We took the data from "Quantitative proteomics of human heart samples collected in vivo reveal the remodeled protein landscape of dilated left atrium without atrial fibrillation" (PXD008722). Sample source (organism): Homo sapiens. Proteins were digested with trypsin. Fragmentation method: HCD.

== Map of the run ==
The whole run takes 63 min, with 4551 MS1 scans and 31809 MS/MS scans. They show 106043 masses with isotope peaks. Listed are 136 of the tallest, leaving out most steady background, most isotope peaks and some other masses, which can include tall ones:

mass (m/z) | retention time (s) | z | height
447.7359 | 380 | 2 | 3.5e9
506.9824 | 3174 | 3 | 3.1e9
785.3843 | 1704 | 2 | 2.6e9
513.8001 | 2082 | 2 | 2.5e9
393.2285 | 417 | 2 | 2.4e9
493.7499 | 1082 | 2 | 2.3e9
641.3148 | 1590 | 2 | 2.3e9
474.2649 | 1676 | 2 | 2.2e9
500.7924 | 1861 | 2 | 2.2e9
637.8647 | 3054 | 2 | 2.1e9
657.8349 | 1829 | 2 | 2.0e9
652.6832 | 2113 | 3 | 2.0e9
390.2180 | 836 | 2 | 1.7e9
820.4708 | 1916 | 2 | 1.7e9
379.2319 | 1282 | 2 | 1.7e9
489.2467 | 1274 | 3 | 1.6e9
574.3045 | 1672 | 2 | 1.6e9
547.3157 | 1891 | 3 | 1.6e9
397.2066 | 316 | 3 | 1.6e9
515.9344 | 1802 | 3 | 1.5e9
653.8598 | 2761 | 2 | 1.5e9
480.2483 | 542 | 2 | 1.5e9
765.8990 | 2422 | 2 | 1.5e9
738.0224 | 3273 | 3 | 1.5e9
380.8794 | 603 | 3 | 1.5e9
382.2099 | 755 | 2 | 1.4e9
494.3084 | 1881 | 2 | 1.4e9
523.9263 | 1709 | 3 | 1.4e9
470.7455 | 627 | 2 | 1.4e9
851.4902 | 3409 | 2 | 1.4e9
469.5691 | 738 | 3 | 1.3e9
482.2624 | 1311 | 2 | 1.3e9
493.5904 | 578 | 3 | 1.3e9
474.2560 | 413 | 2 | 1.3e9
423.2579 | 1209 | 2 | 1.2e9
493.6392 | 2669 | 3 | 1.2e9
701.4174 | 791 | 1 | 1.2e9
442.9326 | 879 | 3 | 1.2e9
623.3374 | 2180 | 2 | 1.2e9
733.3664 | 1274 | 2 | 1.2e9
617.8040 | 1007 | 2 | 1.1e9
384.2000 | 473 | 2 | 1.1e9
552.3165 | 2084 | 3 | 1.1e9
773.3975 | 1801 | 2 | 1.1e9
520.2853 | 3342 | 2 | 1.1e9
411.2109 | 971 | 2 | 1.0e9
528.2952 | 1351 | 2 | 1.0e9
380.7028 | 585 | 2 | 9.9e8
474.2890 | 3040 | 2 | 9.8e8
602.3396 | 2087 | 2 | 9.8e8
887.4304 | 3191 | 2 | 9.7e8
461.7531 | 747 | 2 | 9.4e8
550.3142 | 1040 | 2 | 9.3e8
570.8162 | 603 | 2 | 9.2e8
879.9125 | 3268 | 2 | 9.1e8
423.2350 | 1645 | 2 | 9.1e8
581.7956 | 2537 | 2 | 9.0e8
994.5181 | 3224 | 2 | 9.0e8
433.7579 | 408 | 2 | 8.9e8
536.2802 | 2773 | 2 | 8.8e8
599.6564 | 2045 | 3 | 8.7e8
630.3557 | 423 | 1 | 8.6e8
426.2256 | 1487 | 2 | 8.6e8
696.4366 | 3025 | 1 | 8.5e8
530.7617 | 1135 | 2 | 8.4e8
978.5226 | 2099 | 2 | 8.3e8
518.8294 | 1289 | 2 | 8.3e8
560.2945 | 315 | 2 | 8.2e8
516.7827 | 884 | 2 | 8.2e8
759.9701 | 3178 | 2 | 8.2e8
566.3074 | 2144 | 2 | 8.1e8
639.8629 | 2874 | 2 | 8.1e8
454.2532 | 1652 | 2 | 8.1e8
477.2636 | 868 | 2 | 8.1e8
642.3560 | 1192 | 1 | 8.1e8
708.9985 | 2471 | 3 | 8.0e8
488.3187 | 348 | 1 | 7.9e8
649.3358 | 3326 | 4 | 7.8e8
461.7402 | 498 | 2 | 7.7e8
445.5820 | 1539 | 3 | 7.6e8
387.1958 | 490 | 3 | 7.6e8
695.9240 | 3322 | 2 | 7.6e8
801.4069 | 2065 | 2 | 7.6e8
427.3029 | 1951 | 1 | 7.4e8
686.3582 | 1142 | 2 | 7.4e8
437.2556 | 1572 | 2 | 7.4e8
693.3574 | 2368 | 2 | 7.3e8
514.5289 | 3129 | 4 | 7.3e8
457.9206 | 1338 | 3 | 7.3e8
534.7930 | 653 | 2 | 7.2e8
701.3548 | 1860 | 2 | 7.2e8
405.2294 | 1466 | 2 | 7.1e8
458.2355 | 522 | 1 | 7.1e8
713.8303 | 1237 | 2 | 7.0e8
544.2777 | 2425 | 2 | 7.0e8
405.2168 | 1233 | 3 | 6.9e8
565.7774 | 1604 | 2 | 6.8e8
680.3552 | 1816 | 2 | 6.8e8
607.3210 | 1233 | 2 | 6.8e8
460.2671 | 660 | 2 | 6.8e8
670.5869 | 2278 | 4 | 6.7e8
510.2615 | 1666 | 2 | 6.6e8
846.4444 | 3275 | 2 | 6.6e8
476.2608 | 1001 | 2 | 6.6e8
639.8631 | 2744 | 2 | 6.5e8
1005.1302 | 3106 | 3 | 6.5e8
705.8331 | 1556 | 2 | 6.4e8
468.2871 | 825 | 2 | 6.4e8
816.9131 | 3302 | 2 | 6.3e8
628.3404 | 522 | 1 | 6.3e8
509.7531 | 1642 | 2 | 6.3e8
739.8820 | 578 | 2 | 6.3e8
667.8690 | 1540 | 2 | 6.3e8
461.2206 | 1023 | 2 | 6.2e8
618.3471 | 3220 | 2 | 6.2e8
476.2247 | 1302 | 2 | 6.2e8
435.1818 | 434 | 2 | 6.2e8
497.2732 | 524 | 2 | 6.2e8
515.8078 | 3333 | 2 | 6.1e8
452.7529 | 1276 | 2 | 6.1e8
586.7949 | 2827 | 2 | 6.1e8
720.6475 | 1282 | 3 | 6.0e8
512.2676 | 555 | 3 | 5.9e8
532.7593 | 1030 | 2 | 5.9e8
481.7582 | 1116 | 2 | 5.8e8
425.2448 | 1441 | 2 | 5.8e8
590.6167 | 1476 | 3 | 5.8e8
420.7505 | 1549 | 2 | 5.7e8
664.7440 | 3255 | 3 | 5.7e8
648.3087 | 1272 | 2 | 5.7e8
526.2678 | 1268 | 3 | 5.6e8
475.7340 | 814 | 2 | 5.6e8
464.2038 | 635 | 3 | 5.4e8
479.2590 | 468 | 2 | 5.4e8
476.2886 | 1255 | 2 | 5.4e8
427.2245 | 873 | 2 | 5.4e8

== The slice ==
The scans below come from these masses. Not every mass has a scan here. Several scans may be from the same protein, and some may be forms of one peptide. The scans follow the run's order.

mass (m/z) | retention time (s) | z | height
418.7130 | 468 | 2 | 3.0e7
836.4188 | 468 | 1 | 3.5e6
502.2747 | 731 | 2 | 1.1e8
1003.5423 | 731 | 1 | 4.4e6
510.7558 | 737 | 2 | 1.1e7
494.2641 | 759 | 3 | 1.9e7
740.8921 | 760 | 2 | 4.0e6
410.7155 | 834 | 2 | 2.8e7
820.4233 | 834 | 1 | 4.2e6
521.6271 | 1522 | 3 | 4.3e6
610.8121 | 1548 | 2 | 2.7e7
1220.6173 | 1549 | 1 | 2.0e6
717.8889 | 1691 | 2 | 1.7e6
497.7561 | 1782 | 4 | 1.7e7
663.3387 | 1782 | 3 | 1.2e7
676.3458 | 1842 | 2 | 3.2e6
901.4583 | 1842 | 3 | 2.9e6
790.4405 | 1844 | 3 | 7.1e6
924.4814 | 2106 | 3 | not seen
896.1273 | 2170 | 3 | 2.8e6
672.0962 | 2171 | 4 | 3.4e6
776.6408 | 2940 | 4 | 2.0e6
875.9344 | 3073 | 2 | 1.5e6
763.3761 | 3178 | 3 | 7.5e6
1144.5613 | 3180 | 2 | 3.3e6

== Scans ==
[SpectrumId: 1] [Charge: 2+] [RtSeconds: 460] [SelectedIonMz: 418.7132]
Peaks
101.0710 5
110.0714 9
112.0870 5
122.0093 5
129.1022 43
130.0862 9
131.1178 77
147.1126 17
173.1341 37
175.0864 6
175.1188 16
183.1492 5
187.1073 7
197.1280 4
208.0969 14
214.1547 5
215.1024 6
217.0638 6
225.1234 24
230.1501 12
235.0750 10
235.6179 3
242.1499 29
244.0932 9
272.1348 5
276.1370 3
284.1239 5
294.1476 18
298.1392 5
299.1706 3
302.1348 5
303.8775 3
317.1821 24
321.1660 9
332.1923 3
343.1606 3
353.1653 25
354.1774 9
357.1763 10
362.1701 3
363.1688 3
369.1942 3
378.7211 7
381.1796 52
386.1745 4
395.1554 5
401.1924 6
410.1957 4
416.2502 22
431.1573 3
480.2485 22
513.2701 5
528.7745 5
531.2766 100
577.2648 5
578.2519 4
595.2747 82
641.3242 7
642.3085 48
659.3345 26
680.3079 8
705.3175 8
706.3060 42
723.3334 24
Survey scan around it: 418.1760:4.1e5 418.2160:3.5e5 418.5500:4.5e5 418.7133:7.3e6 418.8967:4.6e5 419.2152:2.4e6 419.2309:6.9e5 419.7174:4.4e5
Proposed sequence: LQDVSM[Oxidation]K
Match probability: 99%
Other contenders: none close
Source protein: Dystrophin (DMD, P11532)
Marked peaks:
  101.0710 Q immonium
  129.1022 y1-H2O
  130.0862 y1-NH3
  147.1126 y1
  214.1547 a2
  225.1234 b2-NH3
  230.1501 y2-CH4SO
  242.1499 b2
  276.1370 y2-H2O
  284.1239 int DVS-H2O
  294.1476 y2
  298.1392 y5 2+
  302.1348 int DVS
  317.1821 y3-CH4SO
  343.1606 int QDV
  353.1653 y6-H2O 2+
  357.1763 b3
  362.1701 y6 2+
  363.1688 y3-H2O
  381.1796 y3
  410.1957 p-NH3 2+
  416.2502 y4-CH4SO
  480.2485 y4
  531.2766 y5-CH4SO
  577.2648 y5-H2O
  578.2519 y5-NH3
  595.2747 y5
  659.3345 y6-CH4SO
  705.3175 y6-H2O
  706.3060 y6-NH3
  723.3334 y6

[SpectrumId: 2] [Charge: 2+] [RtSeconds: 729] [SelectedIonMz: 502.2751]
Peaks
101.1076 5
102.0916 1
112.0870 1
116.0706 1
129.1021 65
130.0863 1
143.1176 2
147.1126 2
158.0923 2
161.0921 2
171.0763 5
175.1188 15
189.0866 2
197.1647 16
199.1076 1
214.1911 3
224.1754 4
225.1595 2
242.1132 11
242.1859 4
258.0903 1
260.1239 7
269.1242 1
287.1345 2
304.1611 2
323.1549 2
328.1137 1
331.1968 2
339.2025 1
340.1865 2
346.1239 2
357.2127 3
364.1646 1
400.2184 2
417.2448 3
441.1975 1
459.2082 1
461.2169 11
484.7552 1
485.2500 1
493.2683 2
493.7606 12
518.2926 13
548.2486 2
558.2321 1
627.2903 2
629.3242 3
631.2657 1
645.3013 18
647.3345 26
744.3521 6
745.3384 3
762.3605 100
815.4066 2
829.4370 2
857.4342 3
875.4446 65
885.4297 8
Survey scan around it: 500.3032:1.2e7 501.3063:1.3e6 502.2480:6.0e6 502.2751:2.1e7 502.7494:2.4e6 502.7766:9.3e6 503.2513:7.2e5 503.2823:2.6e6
Proposed sequence: KIDETLER
Match probability: 99%
Other contenders: none close
Source protein: Dystrophin (DMD, P11532)
Marked peaks:
  101.1076 a1
  112.0870 R-NH3 immonium
  158.0923 y1-NH3
  175.1188 y1
  214.1911 a2
  224.1754 b2-H2O
  225.1595 b2-NH3
  242.1859 b2
  287.1345 y2-NH3
  304.1611 y2
  328.1137 int DET-H2O
  339.2025 b3-H2O
  340.1865 b3-NH3
  346.1239 int DET
  357.2127 b3
  400.2184 y3-NH3
  417.2448 y3
  459.2082 int IDET
  493.2683 p-H2O 2+
  493.7606 p-NH3 2+
  518.2926 y4
  629.3242 y5-H2O
  647.3345 y5
  744.3521 y6-H2O
  745.3384 y6-NH3
  762.3605 y6
  829.4370 b7
  857.4342 y7-H2O
  875.4446 y7
Apparently also in the isolation window: TSAVPSPC[Carbamidomethyl]GK (2+, m/z 502.25): y1 147.1126, b2 189.0866, b3 260.1239, y3 364.1646, y4 461.2169, y5 548.2486, y6 645.3013, y8 815.4066

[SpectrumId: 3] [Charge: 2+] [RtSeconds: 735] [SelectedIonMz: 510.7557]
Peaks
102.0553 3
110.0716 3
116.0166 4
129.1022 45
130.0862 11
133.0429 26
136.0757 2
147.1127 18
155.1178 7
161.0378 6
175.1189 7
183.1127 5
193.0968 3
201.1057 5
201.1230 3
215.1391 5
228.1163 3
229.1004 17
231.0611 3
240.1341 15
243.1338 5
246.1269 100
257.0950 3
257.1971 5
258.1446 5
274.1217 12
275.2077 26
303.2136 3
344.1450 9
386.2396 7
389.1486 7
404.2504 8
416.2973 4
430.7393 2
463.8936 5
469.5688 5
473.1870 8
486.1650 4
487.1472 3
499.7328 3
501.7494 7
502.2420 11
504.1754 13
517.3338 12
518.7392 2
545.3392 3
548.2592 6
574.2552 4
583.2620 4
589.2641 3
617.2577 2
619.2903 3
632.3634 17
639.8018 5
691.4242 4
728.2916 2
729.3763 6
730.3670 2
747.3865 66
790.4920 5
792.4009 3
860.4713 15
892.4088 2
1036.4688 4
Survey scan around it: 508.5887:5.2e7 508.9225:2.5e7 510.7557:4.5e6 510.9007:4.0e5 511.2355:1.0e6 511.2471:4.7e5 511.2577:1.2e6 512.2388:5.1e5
Proposed sequence: C[Carbamidomethyl]LDDIEKK
Match probability: 99%
Other contenders: none close
Source protein: Dystrophin (DMD, P11532)
Marked peaks:
  102.0553 E immonium
  129.1022 y1-H2O
  130.0862 y1-NH3
  133.0429 a1
  147.1127 y1
  215.1391 int IE-CO
  231.0611 int DD
  240.1341 int EK-H2O
  243.1338 int IE
  246.1269 a2
  257.1971 y2-H2O
  258.1446 int EK
  274.1217 b2
  275.2077 y2
  344.1450 int LDD
  386.2396 y3-H2O
  389.1486 b3
  404.2504 y3
  430.7393 y7 2+
  473.1870 int DDIE
  486.1650 b4-H2O
  501.7494 p-H2O 2+
  502.2420 p-NH3 2+
  504.1754 b4
  517.3338 y4
  589.2641 a5
  617.2577 b5
  632.3634 y5
  728.2916 b6-H2O
  729.3763 y6-H2O
  730.3670 y6-NH3
  747.3865 y6
  860.4713 y7

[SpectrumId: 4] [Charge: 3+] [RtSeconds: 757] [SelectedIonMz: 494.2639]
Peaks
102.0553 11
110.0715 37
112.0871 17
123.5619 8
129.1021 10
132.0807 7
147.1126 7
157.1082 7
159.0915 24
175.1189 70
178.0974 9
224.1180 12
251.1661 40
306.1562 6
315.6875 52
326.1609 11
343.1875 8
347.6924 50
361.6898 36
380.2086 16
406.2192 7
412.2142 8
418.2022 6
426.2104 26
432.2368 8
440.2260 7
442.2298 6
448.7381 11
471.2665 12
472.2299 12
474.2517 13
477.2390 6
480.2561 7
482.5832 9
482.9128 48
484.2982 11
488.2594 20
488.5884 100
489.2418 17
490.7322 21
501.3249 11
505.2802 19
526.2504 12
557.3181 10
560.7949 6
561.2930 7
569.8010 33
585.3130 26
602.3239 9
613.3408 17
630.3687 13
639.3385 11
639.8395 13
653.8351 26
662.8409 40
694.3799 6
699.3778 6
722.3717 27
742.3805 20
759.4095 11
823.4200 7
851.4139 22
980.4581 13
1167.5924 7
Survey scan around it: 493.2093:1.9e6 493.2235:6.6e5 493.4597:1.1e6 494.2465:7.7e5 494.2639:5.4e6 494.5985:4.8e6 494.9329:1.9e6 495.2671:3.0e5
Proposed sequence: WRELHEEAVRR
Match probability: 85%
Other contenders: RWELHEEAVRR, 10%
Source protein: Dystrophin (DMD, P11532)
Marked peaks for the leading candidate:
  102.0553 E immonium
  110.0715 H immonium
  112.0871 R-NH3 immonium
  157.1082 y1-H2O
  159.0915 W immonium
  175.1189 y1
  251.1661 y4 2+
  315.6875 y5 2+
  326.1609 b2-NH3
  343.1875 b2
  361.6898 b5 2+
  380.2086 y6 2+
  426.2104 b6 2+
  432.2368 y10 3+
  440.2260 y7-NH3 2+
  448.7381 y7 2+
  472.2299 b3
  484.2982 y4-NH3
  488.2594 p-H2O 3+
  488.5884 p-NH3 3+
  490.7322 b7 2+
  501.3249 y4
  505.2802 y8 2+
  526.2504 b8 2+
  557.3181 a4
  560.7949 y9-H2O 2+
  561.2930 y9-NH3 2+
  569.8010 y9 2+
  585.3130 b4
  613.3408 y5-NH3
  630.3687 y5
  639.3385 y10-NH3 2+
  639.8395 y10-NH3 2+ isotope
  653.8351 b10 2+
  694.3799 a5
  722.3717 b5
  742.3805 y6-NH3
  759.4095 y6
  823.4200 a6
  851.4139 b6
  980.4581 b7

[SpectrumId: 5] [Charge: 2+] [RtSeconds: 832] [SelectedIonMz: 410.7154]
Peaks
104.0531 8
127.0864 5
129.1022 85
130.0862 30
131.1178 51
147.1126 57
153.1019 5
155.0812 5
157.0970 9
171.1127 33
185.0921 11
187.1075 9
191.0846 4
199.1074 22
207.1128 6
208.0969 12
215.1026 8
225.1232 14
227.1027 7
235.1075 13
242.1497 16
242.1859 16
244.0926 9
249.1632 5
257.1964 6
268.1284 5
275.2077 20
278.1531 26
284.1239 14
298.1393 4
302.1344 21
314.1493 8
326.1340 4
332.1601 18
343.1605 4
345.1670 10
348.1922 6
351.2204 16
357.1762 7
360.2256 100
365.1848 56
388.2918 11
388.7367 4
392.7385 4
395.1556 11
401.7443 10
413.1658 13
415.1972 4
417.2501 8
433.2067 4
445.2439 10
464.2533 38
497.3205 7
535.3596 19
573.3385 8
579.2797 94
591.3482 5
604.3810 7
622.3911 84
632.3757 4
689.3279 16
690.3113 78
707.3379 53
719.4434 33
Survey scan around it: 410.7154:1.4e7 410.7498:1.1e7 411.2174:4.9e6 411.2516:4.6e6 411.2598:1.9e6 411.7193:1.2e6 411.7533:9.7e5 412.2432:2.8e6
Relative to scan 1, the neutral mass is about 16.00 Da lighter. Shared peaks include scan 1's b2, b3 and y1. Shifted by that mass: that scan's y2 to 278.1531, y3 to 365.1848, y4 to 464.2533, y5 to 579.2797, y6 to 707.3379.
Proposed sequence: LQDVSMK
Match probability: 99%
Other contenders: none close
Source protein: Dystrophin (DMD, P11532)
Marked peaks:
  104.0531 M immonium
  129.1022 y1-H2O
  130.0862 y1-NH3
  147.1126 y1
  225.1232 b2-NH3
  242.1497 b2
  278.1531 y2
  284.1239 int DVS-H2O
  302.1344 int DVS
  343.1605 int QDV
  345.1670 y6-H2O 2+
  357.1762 b3
  365.1848 y3
  464.2533 y4
  579.2797 y5
  689.3279 y6-H2O
  690.3113 y6-NH3
  707.3379 y6

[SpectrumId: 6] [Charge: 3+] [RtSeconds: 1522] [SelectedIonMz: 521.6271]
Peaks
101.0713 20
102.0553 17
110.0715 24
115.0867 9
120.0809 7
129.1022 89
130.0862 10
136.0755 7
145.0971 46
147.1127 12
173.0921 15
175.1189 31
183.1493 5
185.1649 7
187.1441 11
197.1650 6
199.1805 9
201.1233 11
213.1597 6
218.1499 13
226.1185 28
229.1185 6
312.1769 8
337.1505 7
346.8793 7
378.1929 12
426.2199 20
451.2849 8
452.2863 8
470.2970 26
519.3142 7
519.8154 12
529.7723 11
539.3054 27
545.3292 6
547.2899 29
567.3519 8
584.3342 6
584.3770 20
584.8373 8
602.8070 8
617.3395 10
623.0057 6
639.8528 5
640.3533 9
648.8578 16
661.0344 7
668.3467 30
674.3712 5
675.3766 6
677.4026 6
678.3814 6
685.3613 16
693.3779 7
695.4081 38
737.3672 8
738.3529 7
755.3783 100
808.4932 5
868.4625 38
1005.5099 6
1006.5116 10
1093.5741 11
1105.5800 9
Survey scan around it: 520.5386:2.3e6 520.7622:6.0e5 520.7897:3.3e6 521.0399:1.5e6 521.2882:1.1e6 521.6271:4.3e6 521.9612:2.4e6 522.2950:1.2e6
Proposed sequence: KLVEPQISELNHR
Match probability: 99%
Other contenders: none close
Source protein: Dystrophin (DMD, P11532)
Marked peaks:
  101.0713 Q immonium
  102.0553 E immonium
  110.0715 H immonium
  175.1189 y1
  185.1649 int LV-CO
  201.1233 int IS
  213.1597 int LV
  226.1185 int PQ
  229.1185 int VE
  312.1769 y2
  378.1929 y6 2+
  426.2199 y3
  452.2863 b4-H2O
  470.2970 b4
  539.3054 y4
  547.2899 y9 2+
  567.3519 b5
  602.8070 y10-H2O 2+
  617.3395 b11-H2O 2+
  668.3467 y5
  677.4026 b6-H2O
  678.3814 b6-NH3
  695.4081 b6
  737.3672 y6-H2O
  738.3529 y6-NH3
  755.3783 y6
  808.4932 b7
  868.4625 y7
  1093.5741 y9

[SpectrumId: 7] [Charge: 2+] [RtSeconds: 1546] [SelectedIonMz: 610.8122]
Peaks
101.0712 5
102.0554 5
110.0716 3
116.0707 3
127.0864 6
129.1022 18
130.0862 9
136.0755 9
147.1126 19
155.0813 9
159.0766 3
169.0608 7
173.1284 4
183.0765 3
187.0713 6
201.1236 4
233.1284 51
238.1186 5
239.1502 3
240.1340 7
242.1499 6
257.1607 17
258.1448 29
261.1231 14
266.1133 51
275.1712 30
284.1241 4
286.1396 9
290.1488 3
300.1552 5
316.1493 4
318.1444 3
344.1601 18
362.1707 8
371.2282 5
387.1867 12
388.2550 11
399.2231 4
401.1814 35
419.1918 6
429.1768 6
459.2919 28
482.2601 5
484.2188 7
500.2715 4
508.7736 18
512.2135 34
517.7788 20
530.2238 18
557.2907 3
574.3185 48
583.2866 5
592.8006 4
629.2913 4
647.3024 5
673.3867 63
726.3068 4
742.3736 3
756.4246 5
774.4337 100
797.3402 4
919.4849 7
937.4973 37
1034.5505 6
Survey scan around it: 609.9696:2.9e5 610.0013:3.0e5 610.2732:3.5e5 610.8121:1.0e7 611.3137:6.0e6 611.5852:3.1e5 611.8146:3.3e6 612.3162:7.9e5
Proposed sequence: EGPYTVDAIQK
Match probability: 99%
Other contenders: none close
Source protein: Dystrophin (DMD, P11532)
Marked peaks:
  101.0712 Q immonium
  102.0554 a1
  127.0864 int GP-CO
  129.1022 y1-H2O
  130.0862 y1-NH3
  136.0755 Y immonium
  147.1126 y1
  155.0813 int GP
  159.0766 a2
  169.0608 b2-H2O
  173.1284 int TV-CO
  187.0713 b2
  201.1236 int TV
  233.1284 int PY-CO
  242.1499 int IQ
  257.1607 y2-H2O
  258.1448 y2-NH3
  261.1231 int PY
  266.1133 b3-H2O
  275.1712 y2
  284.1241 b3
  286.1396 int VDA
  300.1552 int DAI
  316.1493 int TVD
  318.1444 int GPY
  344.1601 int PYT-H2O
  362.1707 int PYT
  371.2282 y3-NH3
  387.1867 int TVDA
  388.2550 y3
  399.2231 int VDAI
  419.1918 int GPYT
  429.1768 b4-H2O
  459.2919 y4
  508.7736 y9-H2O 2+
  517.7788 y9 2+
  530.2238 b5-H2O
  557.2907 y5-NH3
  574.3185 y5
  629.2913 b6-H2O
  647.3024 b6
  673.3867 y6
  756.4246 y7-H2O
  774.4337 y7
  919.4849 y8-H2O
  937.4973 y8
  1034.5505 y9

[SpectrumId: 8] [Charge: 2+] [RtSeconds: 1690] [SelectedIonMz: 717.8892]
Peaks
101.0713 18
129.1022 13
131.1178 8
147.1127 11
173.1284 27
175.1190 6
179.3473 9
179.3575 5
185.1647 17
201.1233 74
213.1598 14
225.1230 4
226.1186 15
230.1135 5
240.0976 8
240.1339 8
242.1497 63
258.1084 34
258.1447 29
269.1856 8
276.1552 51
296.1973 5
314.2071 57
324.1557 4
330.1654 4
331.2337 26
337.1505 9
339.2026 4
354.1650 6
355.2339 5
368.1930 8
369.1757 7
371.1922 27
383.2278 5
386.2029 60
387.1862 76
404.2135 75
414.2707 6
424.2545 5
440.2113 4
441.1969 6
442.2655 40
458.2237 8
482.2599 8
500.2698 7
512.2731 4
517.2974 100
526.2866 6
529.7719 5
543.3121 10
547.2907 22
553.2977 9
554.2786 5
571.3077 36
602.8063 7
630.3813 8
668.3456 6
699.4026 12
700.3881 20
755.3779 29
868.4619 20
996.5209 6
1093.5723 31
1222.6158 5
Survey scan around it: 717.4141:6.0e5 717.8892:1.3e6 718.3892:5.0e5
Compared with scan 6, the neutral mass is about 128.10 Da lighter. Shared peaks include that scan's y1, y5, y6, y7, y9 and y9 2+.
Proposed sequence: LVEPQISELNHR
Match probability: 99%
Other contenders: none close
Source protein: Dystrophin (DMD, P11532)
Marked peaks:
  101.0713 Q immonium
  175.1190 y1
  185.1647 a2
  213.1598 b2
  314.2071 a3
  547.2907 y9 2+
  602.8063 y10-H2O 2+
  668.3456 y5
  755.3779 y6
  868.4619 y7
  996.5209 y8
  1093.5723 y9
  1222.6158 y10

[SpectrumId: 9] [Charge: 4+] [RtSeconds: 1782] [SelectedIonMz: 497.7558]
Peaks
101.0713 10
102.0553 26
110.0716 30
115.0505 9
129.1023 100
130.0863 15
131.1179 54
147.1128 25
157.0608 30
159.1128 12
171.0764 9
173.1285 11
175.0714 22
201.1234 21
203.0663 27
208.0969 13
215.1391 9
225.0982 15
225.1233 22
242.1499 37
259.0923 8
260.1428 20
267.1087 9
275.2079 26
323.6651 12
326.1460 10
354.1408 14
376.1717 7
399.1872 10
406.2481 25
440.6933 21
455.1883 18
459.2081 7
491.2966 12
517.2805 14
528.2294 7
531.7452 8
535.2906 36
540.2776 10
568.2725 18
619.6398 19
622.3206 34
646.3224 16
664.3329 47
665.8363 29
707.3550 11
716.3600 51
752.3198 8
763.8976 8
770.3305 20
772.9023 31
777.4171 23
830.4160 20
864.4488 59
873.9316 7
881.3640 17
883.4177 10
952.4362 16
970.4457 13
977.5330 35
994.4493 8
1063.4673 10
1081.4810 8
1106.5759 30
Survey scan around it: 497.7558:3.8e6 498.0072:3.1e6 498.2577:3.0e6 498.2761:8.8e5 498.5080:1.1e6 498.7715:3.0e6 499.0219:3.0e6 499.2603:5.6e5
Proposed sequence: IQSDLTSHEISLEEMKK
Match probability: 99%
Other contenders: none close
Source protein: Dystrophin (DMD, P11532)
Marked peaks:
  101.0713 Q immonium
  102.0553 E immonium
  110.0716 H immonium
  129.1023 y1-H2O
  130.0863 y1-NH3
  147.1128 y1
  173.1285 int IS-CO
  175.0714 int SD-CO
  201.1234 int IS
  203.0663 int SD
  215.1391 int LT
  225.0982 int SH
  225.1233 b2-NH3
  242.1499 b2
  259.0923 int EE
  260.1428 int MK
  267.1087 int HE
  275.2079 y2
  323.6651 y5-H2O 2+
  326.1460 int TSH
  354.1408 int SHE
  406.2481 y3
  455.1883 int TSHE
  459.2081 int SLEE
  517.2805 y4-H2O
  535.2906 y4
  622.3206 y10 2+
  646.3224 y5-H2O
  664.3329 y5
  665.8363 y11 2+
  707.3550 y12-H2O 2+
  716.3600 y12 2+
  763.8976 y13-H2O 2+
  772.9023 y13 2+
  777.4171 y6
  830.4160 y14 2+
  864.4488 y7
  873.9316 y15 2+
  977.5330 y8
  994.4493 b9-NH3
  1106.5759 y9

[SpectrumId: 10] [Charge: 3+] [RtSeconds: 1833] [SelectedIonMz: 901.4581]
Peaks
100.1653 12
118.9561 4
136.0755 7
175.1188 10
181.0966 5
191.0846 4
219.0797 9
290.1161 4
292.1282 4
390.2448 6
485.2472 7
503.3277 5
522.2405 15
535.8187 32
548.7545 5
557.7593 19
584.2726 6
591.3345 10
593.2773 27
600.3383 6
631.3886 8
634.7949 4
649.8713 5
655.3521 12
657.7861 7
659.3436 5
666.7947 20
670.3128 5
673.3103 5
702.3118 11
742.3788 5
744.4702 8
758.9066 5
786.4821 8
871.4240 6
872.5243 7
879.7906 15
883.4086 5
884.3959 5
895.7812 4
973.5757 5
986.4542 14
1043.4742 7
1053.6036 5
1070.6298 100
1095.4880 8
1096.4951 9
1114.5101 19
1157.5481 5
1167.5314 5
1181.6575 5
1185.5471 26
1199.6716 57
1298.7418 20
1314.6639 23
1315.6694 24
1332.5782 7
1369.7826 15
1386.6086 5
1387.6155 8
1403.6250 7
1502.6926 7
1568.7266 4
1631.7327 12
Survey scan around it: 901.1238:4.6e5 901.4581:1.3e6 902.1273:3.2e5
Proposed sequence: RQAEGLSEDGAAM[Oxidation]AVEPTQIQLSKR picked at isotope +1
Match probability: 99%
Other contenders: none close
Source protein: Dystrophin (DMD, P11532)
Marked peaks:
  175.1188 y1
  191.0846 int AM[Oxidation]-CO
  219.0797 int AM[Oxidation]
  290.1161 int AAM[Oxidation]
  390.2448 y3
  485.2472 b4
  503.3277 y4
  522.2405 b10 2+
  535.8187 y9 2+
  548.7545 b11-H2O 2+
  557.7593 b11 2+
  584.2726 b12-H2O 2+
  591.3345 y10-H2O 2+
  593.2773 b12 2+
  600.3383 y10 2+
  631.3886 y5
  649.8713 y11 2+
  655.3521 b6
  657.7861 b13-H2O 2+
  666.7947 b13 2+
  702.3118 b14 2+
  742.3788 b7
  744.4702 y6
  758.9066 y13 2+
  871.4240 b8
  872.5243 y7
  879.7906 p-CH4SO 3+
  973.5757 y8
  986.4542 b9
  1043.4742 b10
  1053.6036 y9-NH3
  1070.6298 y9
  1096.4951 b11-H2O
  1114.5101 b11
  1157.5481 a12
  1167.5314 b12-H2O
  1181.6575 y10-H2O
  1185.5471 b12
  1199.6716 y10
  1298.7418 y11
  1332.5782 b13
  1369.7826 y12
  1403.6250 b14
  1502.6926 b15
  1631.7327 b16

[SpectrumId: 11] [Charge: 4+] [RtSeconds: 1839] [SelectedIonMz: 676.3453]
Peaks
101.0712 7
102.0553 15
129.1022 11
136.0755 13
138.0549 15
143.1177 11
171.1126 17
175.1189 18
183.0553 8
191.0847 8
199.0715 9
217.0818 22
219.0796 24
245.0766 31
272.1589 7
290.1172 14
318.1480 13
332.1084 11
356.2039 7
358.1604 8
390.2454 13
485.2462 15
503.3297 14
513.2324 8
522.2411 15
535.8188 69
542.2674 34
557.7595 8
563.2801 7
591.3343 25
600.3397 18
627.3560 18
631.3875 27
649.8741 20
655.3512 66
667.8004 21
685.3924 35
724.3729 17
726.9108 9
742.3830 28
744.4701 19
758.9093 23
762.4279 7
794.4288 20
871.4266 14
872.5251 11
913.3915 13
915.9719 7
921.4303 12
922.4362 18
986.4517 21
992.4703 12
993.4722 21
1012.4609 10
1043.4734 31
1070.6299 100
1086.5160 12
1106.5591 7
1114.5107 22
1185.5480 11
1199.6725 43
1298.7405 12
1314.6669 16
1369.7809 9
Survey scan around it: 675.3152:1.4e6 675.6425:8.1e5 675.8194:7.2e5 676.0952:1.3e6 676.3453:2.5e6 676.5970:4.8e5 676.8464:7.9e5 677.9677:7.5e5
Proposed sequence: RQAEGLSEDGAAM[Oxidation]AVEPTQIQLSKR picked at isotope +1
Match probability: 99%
Other contenders: none close
Source protein: Dystrophin (DMD, P11532)
Marked peaks:
  101.0712 Q immonium
  102.0553 E immonium
  143.1177 int GL-CO
  171.1126 int GL
  175.1189 y1
  191.0847 int AM[Oxidation]-CO
  199.0715 int SE-H2O
  217.0818 int SE
  219.0796 int AM[Oxidation]
  245.0766 int ED
  290.1172 int AAM[Oxidation]
  318.1480 int M[Oxidation]AV
  332.1084 int SED
  356.2039 b3
  390.2454 y3
  485.2462 b4
  503.3297 y4
  513.2324 b10-H2O 2+
  522.2411 b10 2+
  535.8188 y9 2+
  542.2674 b5
  557.7595 b11 2+
  591.3343 y10-H2O 2+
  600.3397 y10 2+
  627.3560 a6
  631.3875 y5
  649.8741 y11 2+
  655.3512 b6
  685.3924 y12 2+
  724.3729 b7-H2O
  726.9108 y13-CH4SO 2+
  742.3830 b7
  744.4701 y6
  758.9093 y13 2+
  762.4279 y14-CH4SO 2+
  794.4288 y14 2+
  871.4266 b8
  872.5251 y7
  915.9719 y17 2+
  986.4517 b9
  1043.4734 b10
  1070.6299 y9
  1086.5160 a11
  1114.5107 b11
  1185.5480 b12
  1199.6725 y10
  1298.7405 y11
  1369.7809 y12

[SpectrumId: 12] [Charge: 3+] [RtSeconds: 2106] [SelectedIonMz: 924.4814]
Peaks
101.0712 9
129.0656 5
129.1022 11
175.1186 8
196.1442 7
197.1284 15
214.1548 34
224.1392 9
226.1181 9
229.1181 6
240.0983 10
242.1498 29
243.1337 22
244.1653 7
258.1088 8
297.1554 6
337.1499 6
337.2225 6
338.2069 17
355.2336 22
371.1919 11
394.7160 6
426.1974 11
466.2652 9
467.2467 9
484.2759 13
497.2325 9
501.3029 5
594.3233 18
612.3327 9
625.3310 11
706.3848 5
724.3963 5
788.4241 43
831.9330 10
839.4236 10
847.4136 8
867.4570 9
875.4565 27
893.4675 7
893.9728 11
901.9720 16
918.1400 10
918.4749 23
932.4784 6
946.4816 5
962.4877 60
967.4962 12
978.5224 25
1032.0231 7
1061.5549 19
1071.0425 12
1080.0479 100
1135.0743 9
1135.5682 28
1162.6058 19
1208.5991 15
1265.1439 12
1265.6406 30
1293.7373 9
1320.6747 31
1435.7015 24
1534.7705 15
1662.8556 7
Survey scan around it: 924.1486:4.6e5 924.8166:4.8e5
Proposed sequence: QLLEQPQAEAKVN[Deamidated]GTTVSSPSTSLQR picked at isotope +1
Match probability: 90%
Other contenders: none close
Source protein: Dystrophin (DMD, P11532)
Marked peaks:
  101.0712 a1
  175.1186 y1
  214.1548 a2
  224.1392 b2-H2O
  226.1181 int QP
  240.0983 int EQ-H2O
  242.1498 b2
  243.1337 int LE
  258.1088 int EQ
  297.1554 int PQA
  337.2225 b3-H2O
  338.2069 b3-NH3
  355.2336 b3
  371.1919 int LEQ
  394.7160 y7 2+
  426.1974 int PQAE
  466.2652 b4-H2O
  467.2467 b4-NH3
  484.2759 b4
  497.2325 int PQAEA
  594.3233 b5-H2O
  612.3327 b5
  625.3310 int PQAEAK
  788.4241 y7
  831.9330 y16 2+
  867.4570 y17 2+
  875.4565 y8
  918.1400 p-H2O 3+
  918.4749 p-NH3 3+
  962.4877 y9
  967.4962 y19 2+
  1032.0231 b20-NH3 2+
  1061.5549 y10
  1071.0425 y21-H2O 2+
  1080.0479 y21 2+
  1135.0743 y22-H2O 2+
  1135.5682 y22-NH3 2+
  1162.6058 y11
  1208.5991 y23 2+
  1265.1439 y24 2+
  1265.6406 y24 2+ isotope
  1320.6747 y13
  1435.7015 y14
  1534.7705 y15
  1662.8556 y16

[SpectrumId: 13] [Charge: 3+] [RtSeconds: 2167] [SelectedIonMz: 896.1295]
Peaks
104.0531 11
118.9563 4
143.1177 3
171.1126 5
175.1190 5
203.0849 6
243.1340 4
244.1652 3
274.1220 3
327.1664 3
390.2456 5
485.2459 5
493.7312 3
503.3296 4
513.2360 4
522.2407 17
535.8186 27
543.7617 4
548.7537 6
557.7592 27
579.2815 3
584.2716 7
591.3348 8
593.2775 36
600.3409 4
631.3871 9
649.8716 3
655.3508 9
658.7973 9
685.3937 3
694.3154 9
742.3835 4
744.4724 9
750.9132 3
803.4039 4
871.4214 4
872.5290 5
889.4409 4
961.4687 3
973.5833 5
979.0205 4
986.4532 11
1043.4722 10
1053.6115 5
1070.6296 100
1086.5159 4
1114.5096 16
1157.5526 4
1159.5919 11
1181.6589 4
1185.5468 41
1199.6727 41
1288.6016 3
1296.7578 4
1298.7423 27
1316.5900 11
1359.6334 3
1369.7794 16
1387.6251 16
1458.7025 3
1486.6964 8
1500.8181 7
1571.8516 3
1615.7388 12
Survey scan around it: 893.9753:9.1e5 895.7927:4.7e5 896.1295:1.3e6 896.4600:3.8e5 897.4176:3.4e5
Proposed sequence: RQAEGLSEDGAAMAVEPTQIQLSKR picked at isotope +1
Match probability: 99%
Other contenders: none close
Source protein: Dystrophin (DMD, P11532)
Marked peaks:
  104.0531 M immonium
  143.1177 int GL-CO
  171.1126 int GL
  175.1190 y1
  203.0849 int AM
  274.1220 int AAM
  327.1664 int PTQ
  390.2456 y3
  485.2459 b4
  493.7312 b9 2+
  503.3296 y4
  513.2360 b10-H2O 2+
  522.2407 b10 2+
  535.8186 y9 2+
  548.7537 b11-H2O 2+
  557.7592 b11 2+
  584.2716 b12-H2O 2+
  591.3348 y10-H2O 2+
  593.2775 b12 2+
  600.3409 y10 2+
  631.3871 y5
  649.8716 y11 2+
  655.3508 b6
  658.7973 b13 2+
  685.3937 y12 2+
  694.3154 b14 2+
  742.3835 b7
  744.4724 y6
  750.9132 y13 2+
  871.4214 b8
  872.5290 y7
  973.5833 y8
  986.4532 b9
  1043.4722 b10
  1053.6115 y9-NH3
  1070.6296 y9
  1086.5159 a11
  1114.5096 b11
  1157.5526 a12
  1181.6589 y10-H2O
  1185.5468 b12
  1199.6727 y10
  1288.6016 a13
  1298.7423 y11
  1316.5900 b13
  1359.6334 a14
  1369.7794 y12
  1387.6251 b14
  1458.7025 a15
  1486.6964 b15
  1500.8181 y13
  1571.8516 y14
  1615.7388 b16

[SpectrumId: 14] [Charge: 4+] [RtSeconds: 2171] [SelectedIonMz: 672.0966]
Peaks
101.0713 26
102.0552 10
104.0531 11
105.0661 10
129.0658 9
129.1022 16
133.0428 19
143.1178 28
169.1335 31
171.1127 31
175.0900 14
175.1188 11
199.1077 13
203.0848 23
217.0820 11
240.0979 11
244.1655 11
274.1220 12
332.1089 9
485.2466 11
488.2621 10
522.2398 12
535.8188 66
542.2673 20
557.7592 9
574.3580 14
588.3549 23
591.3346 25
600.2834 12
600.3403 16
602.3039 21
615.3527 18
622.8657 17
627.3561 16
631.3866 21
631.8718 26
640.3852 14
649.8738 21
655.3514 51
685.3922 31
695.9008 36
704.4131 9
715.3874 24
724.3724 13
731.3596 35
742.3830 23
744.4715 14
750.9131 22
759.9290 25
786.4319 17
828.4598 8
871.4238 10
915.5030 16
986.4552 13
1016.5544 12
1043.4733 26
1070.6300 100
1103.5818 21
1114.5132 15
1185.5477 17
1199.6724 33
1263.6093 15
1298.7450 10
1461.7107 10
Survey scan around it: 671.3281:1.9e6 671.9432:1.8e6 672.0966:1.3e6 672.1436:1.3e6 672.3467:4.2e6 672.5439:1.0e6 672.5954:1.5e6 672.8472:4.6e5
Proposed sequence: RQAEGLSEDGAAMAVEPTQIQLSKR
Match probability: 99%
Other contenders: none close
Source protein: Dystrophin (DMD, P11532)
Marked peaks:
  101.0713 Q immonium
  102.0552 E immonium
  104.0531 M immonium
  129.0658 int GA
  143.1178 int GL-CO
  171.1127 int GL
  175.0900 int AM-CO
  175.1188 y1
  199.1077 int PT
  203.0848 int AM
  217.0820 int SE
  274.1220 int AAM
  332.1089 int SED
  485.2466 b4
  522.2398 b10 2+
  535.8188 y9 2+
  542.2673 b5
  557.7592 b11 2+
  591.3346 y10-H2O 2+
  600.3403 y10 2+
  627.3561 a6
  631.3866 y5
  649.8738 y11 2+
  655.3514 b6
  685.3922 y12 2+
  724.3724 b7-H2O
  742.3830 b7
  744.4715 y6
  750.9131 y13 2+
  786.4319 y14 2+
  871.4238 b8
  986.4552 b9
  1043.4733 b10
  1070.6300 y9
  1114.5132 b11
  1185.5477 b12
  1199.6724 y10
  1298.7450 y11

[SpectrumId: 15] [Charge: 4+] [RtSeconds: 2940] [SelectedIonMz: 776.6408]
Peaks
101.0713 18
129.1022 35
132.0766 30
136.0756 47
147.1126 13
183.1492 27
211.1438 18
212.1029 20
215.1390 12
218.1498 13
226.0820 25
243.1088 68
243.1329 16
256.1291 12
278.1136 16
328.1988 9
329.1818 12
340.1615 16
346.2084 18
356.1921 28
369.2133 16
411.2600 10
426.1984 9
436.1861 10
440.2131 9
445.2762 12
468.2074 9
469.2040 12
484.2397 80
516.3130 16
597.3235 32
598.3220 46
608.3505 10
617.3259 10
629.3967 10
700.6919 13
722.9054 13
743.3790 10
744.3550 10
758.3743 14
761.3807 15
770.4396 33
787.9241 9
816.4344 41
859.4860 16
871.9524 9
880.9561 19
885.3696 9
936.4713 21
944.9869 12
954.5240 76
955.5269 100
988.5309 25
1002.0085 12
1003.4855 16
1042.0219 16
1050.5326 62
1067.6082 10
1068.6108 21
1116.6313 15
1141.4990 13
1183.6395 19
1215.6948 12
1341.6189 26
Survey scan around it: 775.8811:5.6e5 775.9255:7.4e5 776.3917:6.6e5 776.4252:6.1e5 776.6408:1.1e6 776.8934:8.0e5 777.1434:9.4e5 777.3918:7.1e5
Proposed sequence: NQLEIYNQPNQEGPFDVKETEIAVQAK picked at isotope +1
Match probability: 99%
Other contenders: none close
Source protein: Dystrophin (DMD, P11532)
Marked peaks:
  101.0713 Q immonium
  129.1022 y1-H2O
  136.0756 Y immonium
  147.1126 y1
  212.1029 int PN
  215.1390 int LE-CO
  218.1498 y2
  226.0820 b2-NH3
  243.1088 b2
  243.1329 int LE
  278.1136 int YN
  328.1988 a3
  329.1818 y3-NH3
  340.1615 int NQP
  346.2084 y3
  356.1921 b3
  445.2762 y4
  468.2074 b4-NH3
  469.2040 int PNQE
  516.3130 y5
  598.3220 b5
  608.3505 y11 2+
  629.3967 y6
  700.6919 y19 3+
  743.3790 y20 3+
  744.3550 b6-NH3
  761.3807 b6
  787.9241 y14 2+
  816.4344 y15 2+
  859.4860 y8
  871.9524 y16-H2O 2+
  880.9561 y16 2+
  936.4713 y17-NH3 2+
  944.9869 y17 2+
  988.5309 y9
  1002.0085 y18 2+
  1003.4855 b8
  1042.0219 y19-NH3 2+
  1050.5326 y19 2+
  1116.6313 y10
  1215.6948 y11

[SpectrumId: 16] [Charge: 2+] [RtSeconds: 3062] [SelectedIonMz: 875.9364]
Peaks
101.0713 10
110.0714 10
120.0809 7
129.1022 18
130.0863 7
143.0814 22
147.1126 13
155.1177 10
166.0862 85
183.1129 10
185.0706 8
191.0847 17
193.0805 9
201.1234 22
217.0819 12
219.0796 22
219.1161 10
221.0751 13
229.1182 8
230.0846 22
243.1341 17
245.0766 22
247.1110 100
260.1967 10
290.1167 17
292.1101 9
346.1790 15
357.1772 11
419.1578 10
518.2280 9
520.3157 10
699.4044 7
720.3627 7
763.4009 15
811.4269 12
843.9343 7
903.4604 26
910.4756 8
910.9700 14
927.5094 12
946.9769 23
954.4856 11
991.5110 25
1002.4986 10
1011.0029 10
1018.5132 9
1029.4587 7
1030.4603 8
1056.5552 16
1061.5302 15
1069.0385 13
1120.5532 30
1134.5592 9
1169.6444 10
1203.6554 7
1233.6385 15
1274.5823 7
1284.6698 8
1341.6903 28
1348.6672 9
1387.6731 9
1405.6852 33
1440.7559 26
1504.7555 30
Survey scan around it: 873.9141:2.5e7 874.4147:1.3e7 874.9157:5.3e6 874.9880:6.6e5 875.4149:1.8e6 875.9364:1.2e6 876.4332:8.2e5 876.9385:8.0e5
Proposed sequence: VM[Oxidation]VGDLEDINEM[Oxidation]IIK
Match probability: 99%
Other contenders: none close
Source protein: Dystrophin (DMD, P11532)
Marked peaks:
  129.1022 y1-H2O
  130.0863 y1-NH3
  147.1126 y1
  183.1129 b2-CH4SO
  219.1161 a2
  247.1110 b2
  260.1967 y2
  346.1790 b3
  357.1772 int INE
  419.1578 int M[Oxidation]VGD
  518.2280 b5
  520.3157 y4
  699.4044 y6-CH4SO
  763.4009 y6
  843.9343 p-CH4SO 2+
  927.5094 y8-CH4SO
  991.5110 y8
  1056.5552 y9-CH4SO
  1120.5532 y9
  1169.6444 y10-CH4SO
  1233.6385 y10
  1284.6698 y11-CH4SO
  1341.6903 y12-CH4SO
  1348.6672 y11
  1387.6731 y12-H2O
  1405.6852 y12
  1440.7559 y13-CH4SO
  1504.7555 y13

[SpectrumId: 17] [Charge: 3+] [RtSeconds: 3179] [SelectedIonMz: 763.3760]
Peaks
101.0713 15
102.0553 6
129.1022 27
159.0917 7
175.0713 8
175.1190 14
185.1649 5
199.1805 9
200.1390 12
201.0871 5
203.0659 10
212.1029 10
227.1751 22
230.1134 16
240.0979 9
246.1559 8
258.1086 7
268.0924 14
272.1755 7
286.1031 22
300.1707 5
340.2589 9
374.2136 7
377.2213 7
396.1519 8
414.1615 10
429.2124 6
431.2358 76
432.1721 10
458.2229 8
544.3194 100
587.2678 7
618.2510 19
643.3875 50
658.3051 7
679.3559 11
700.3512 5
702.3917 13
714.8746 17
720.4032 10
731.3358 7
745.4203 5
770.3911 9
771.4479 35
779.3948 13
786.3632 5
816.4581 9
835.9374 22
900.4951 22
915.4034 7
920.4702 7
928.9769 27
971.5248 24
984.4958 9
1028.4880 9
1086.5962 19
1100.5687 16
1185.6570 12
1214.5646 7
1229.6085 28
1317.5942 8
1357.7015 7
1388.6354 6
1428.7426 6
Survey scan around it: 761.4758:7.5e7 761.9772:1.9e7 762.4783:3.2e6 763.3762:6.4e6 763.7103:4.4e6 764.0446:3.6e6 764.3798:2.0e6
Proposed sequence: DSTQWLEAKEEAEQVLGQAR
Match probability: 99%
Other contenders: none close
Source protein: Dystrophin (DMD, P11532)
Marked peaks:
  101.0713 Q immonium
  102.0553 E immonium
  159.0917 W immonium
  175.0713 a2
  175.1190 y1
  200.1390 int AK
  201.0871 int EA
  203.0659 b2
  212.1029 int TQ-H2O
  230.1134 int TQ
  240.0979 int EQ-H2O
  246.1559 y2
  258.1086 int EQ
  272.1755 int WL-CO
  286.1031 b3-H2O
  300.1707 int WL
  374.2136 y3
  414.1615 b4-H2O
  429.2124 int WLE
  431.2358 y4
  432.1721 b4
  458.2229 int EAKE
  544.3194 y5
  618.2510 b5
  643.3875 y6
  679.3559 y12 2+
  714.8746 y13 2+
  731.3358 b6
  770.3911 y14-H2O 2+
  771.4479 y7
  779.3948 y14 2+
  835.9374 y15 2+
  900.4951 y8
  920.4702 y16-NH3 2+
  928.9769 y16 2+
  971.5248 y9
  984.4958 y17-NH3 2+
  1100.5687 y10
  1229.6085 y11
  1317.5942 b11
  1357.7015 y12
  1388.6354 b12
  1428.7426 y13

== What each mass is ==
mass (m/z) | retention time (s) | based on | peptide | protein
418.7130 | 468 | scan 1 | LQDVSM[Oxidation]K | DMD
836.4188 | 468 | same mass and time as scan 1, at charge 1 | LQDVSM[Oxidation]K | DMD
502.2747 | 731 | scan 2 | KIDETLER | DMD
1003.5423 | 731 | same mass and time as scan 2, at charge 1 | KIDETLER | DMD
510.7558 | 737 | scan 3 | C[Carbamidomethyl]LDDIEKK | DMD
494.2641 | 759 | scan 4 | WRELHEEAVRR | DMD
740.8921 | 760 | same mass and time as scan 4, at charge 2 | WRELHEEAVRR | DMD
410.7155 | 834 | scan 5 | LQDVSMK | DMD
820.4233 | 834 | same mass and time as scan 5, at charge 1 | LQDVSMK | DMD
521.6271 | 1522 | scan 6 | KLVEPQISELNHR | DMD
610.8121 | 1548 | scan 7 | EGPYTVDAIQK | DMD
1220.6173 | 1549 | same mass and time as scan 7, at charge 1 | EGPYTVDAIQK | DMD
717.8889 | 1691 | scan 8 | LVEPQISELNHR | DMD
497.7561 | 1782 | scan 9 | IQSDLTSHEISLEEMKK | DMD
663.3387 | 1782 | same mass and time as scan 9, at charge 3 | IQSDLTSHEISLEEMKK | DMD
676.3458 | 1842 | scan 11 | RQAEGLSEDGAAM[Oxidation]AVEPTQIQLSKR picked at isotope +1 | DMD
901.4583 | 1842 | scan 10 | RQAEGLSEDGAAM[Oxidation]AVEPTQIQLSKR picked at isotope +1 | DMD
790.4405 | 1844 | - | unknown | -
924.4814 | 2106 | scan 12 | QLLEQPQAEAKVN[Deamidated]GTTVSSPSTSLQR picked at isotope +1 | DMD
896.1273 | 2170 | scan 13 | RQAEGLSEDGAAMAVEPTQIQLSKR picked at isotope +1 | DMD
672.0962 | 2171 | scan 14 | RQAEGLSEDGAAMAVEPTQIQLSKR | DMD
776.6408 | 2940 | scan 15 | NQLEIYNQPNQEGPFDVKETEIAVQAK picked at isotope +1 | DMD
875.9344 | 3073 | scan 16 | VM[Oxidation]VGDLEDINEM[Oxidation]IIK | DMD
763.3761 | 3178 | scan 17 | DSTQWLEAKEEAEQVLGQAR | DMD
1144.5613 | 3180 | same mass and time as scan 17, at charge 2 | DSTQWLEAKEEAEQVLGQAR | DMD

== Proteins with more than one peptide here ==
- Scans 1, 2, 3, 4, 5, 6, 7, 8, 9, 10, 11, 12, 13, 14, 15, 16 and 17: 13 peptides of Dystrophin (DMD, P11532). These scans cover residues 1351-1361, 1413-1429, 1451-1457, 1751-1763, 1892-1899, 1931-1955, 2349-2375, 2498-2512, 2581-2600, 2608-2618, 2928-2935 and 3595-3620 of its 3685 residues.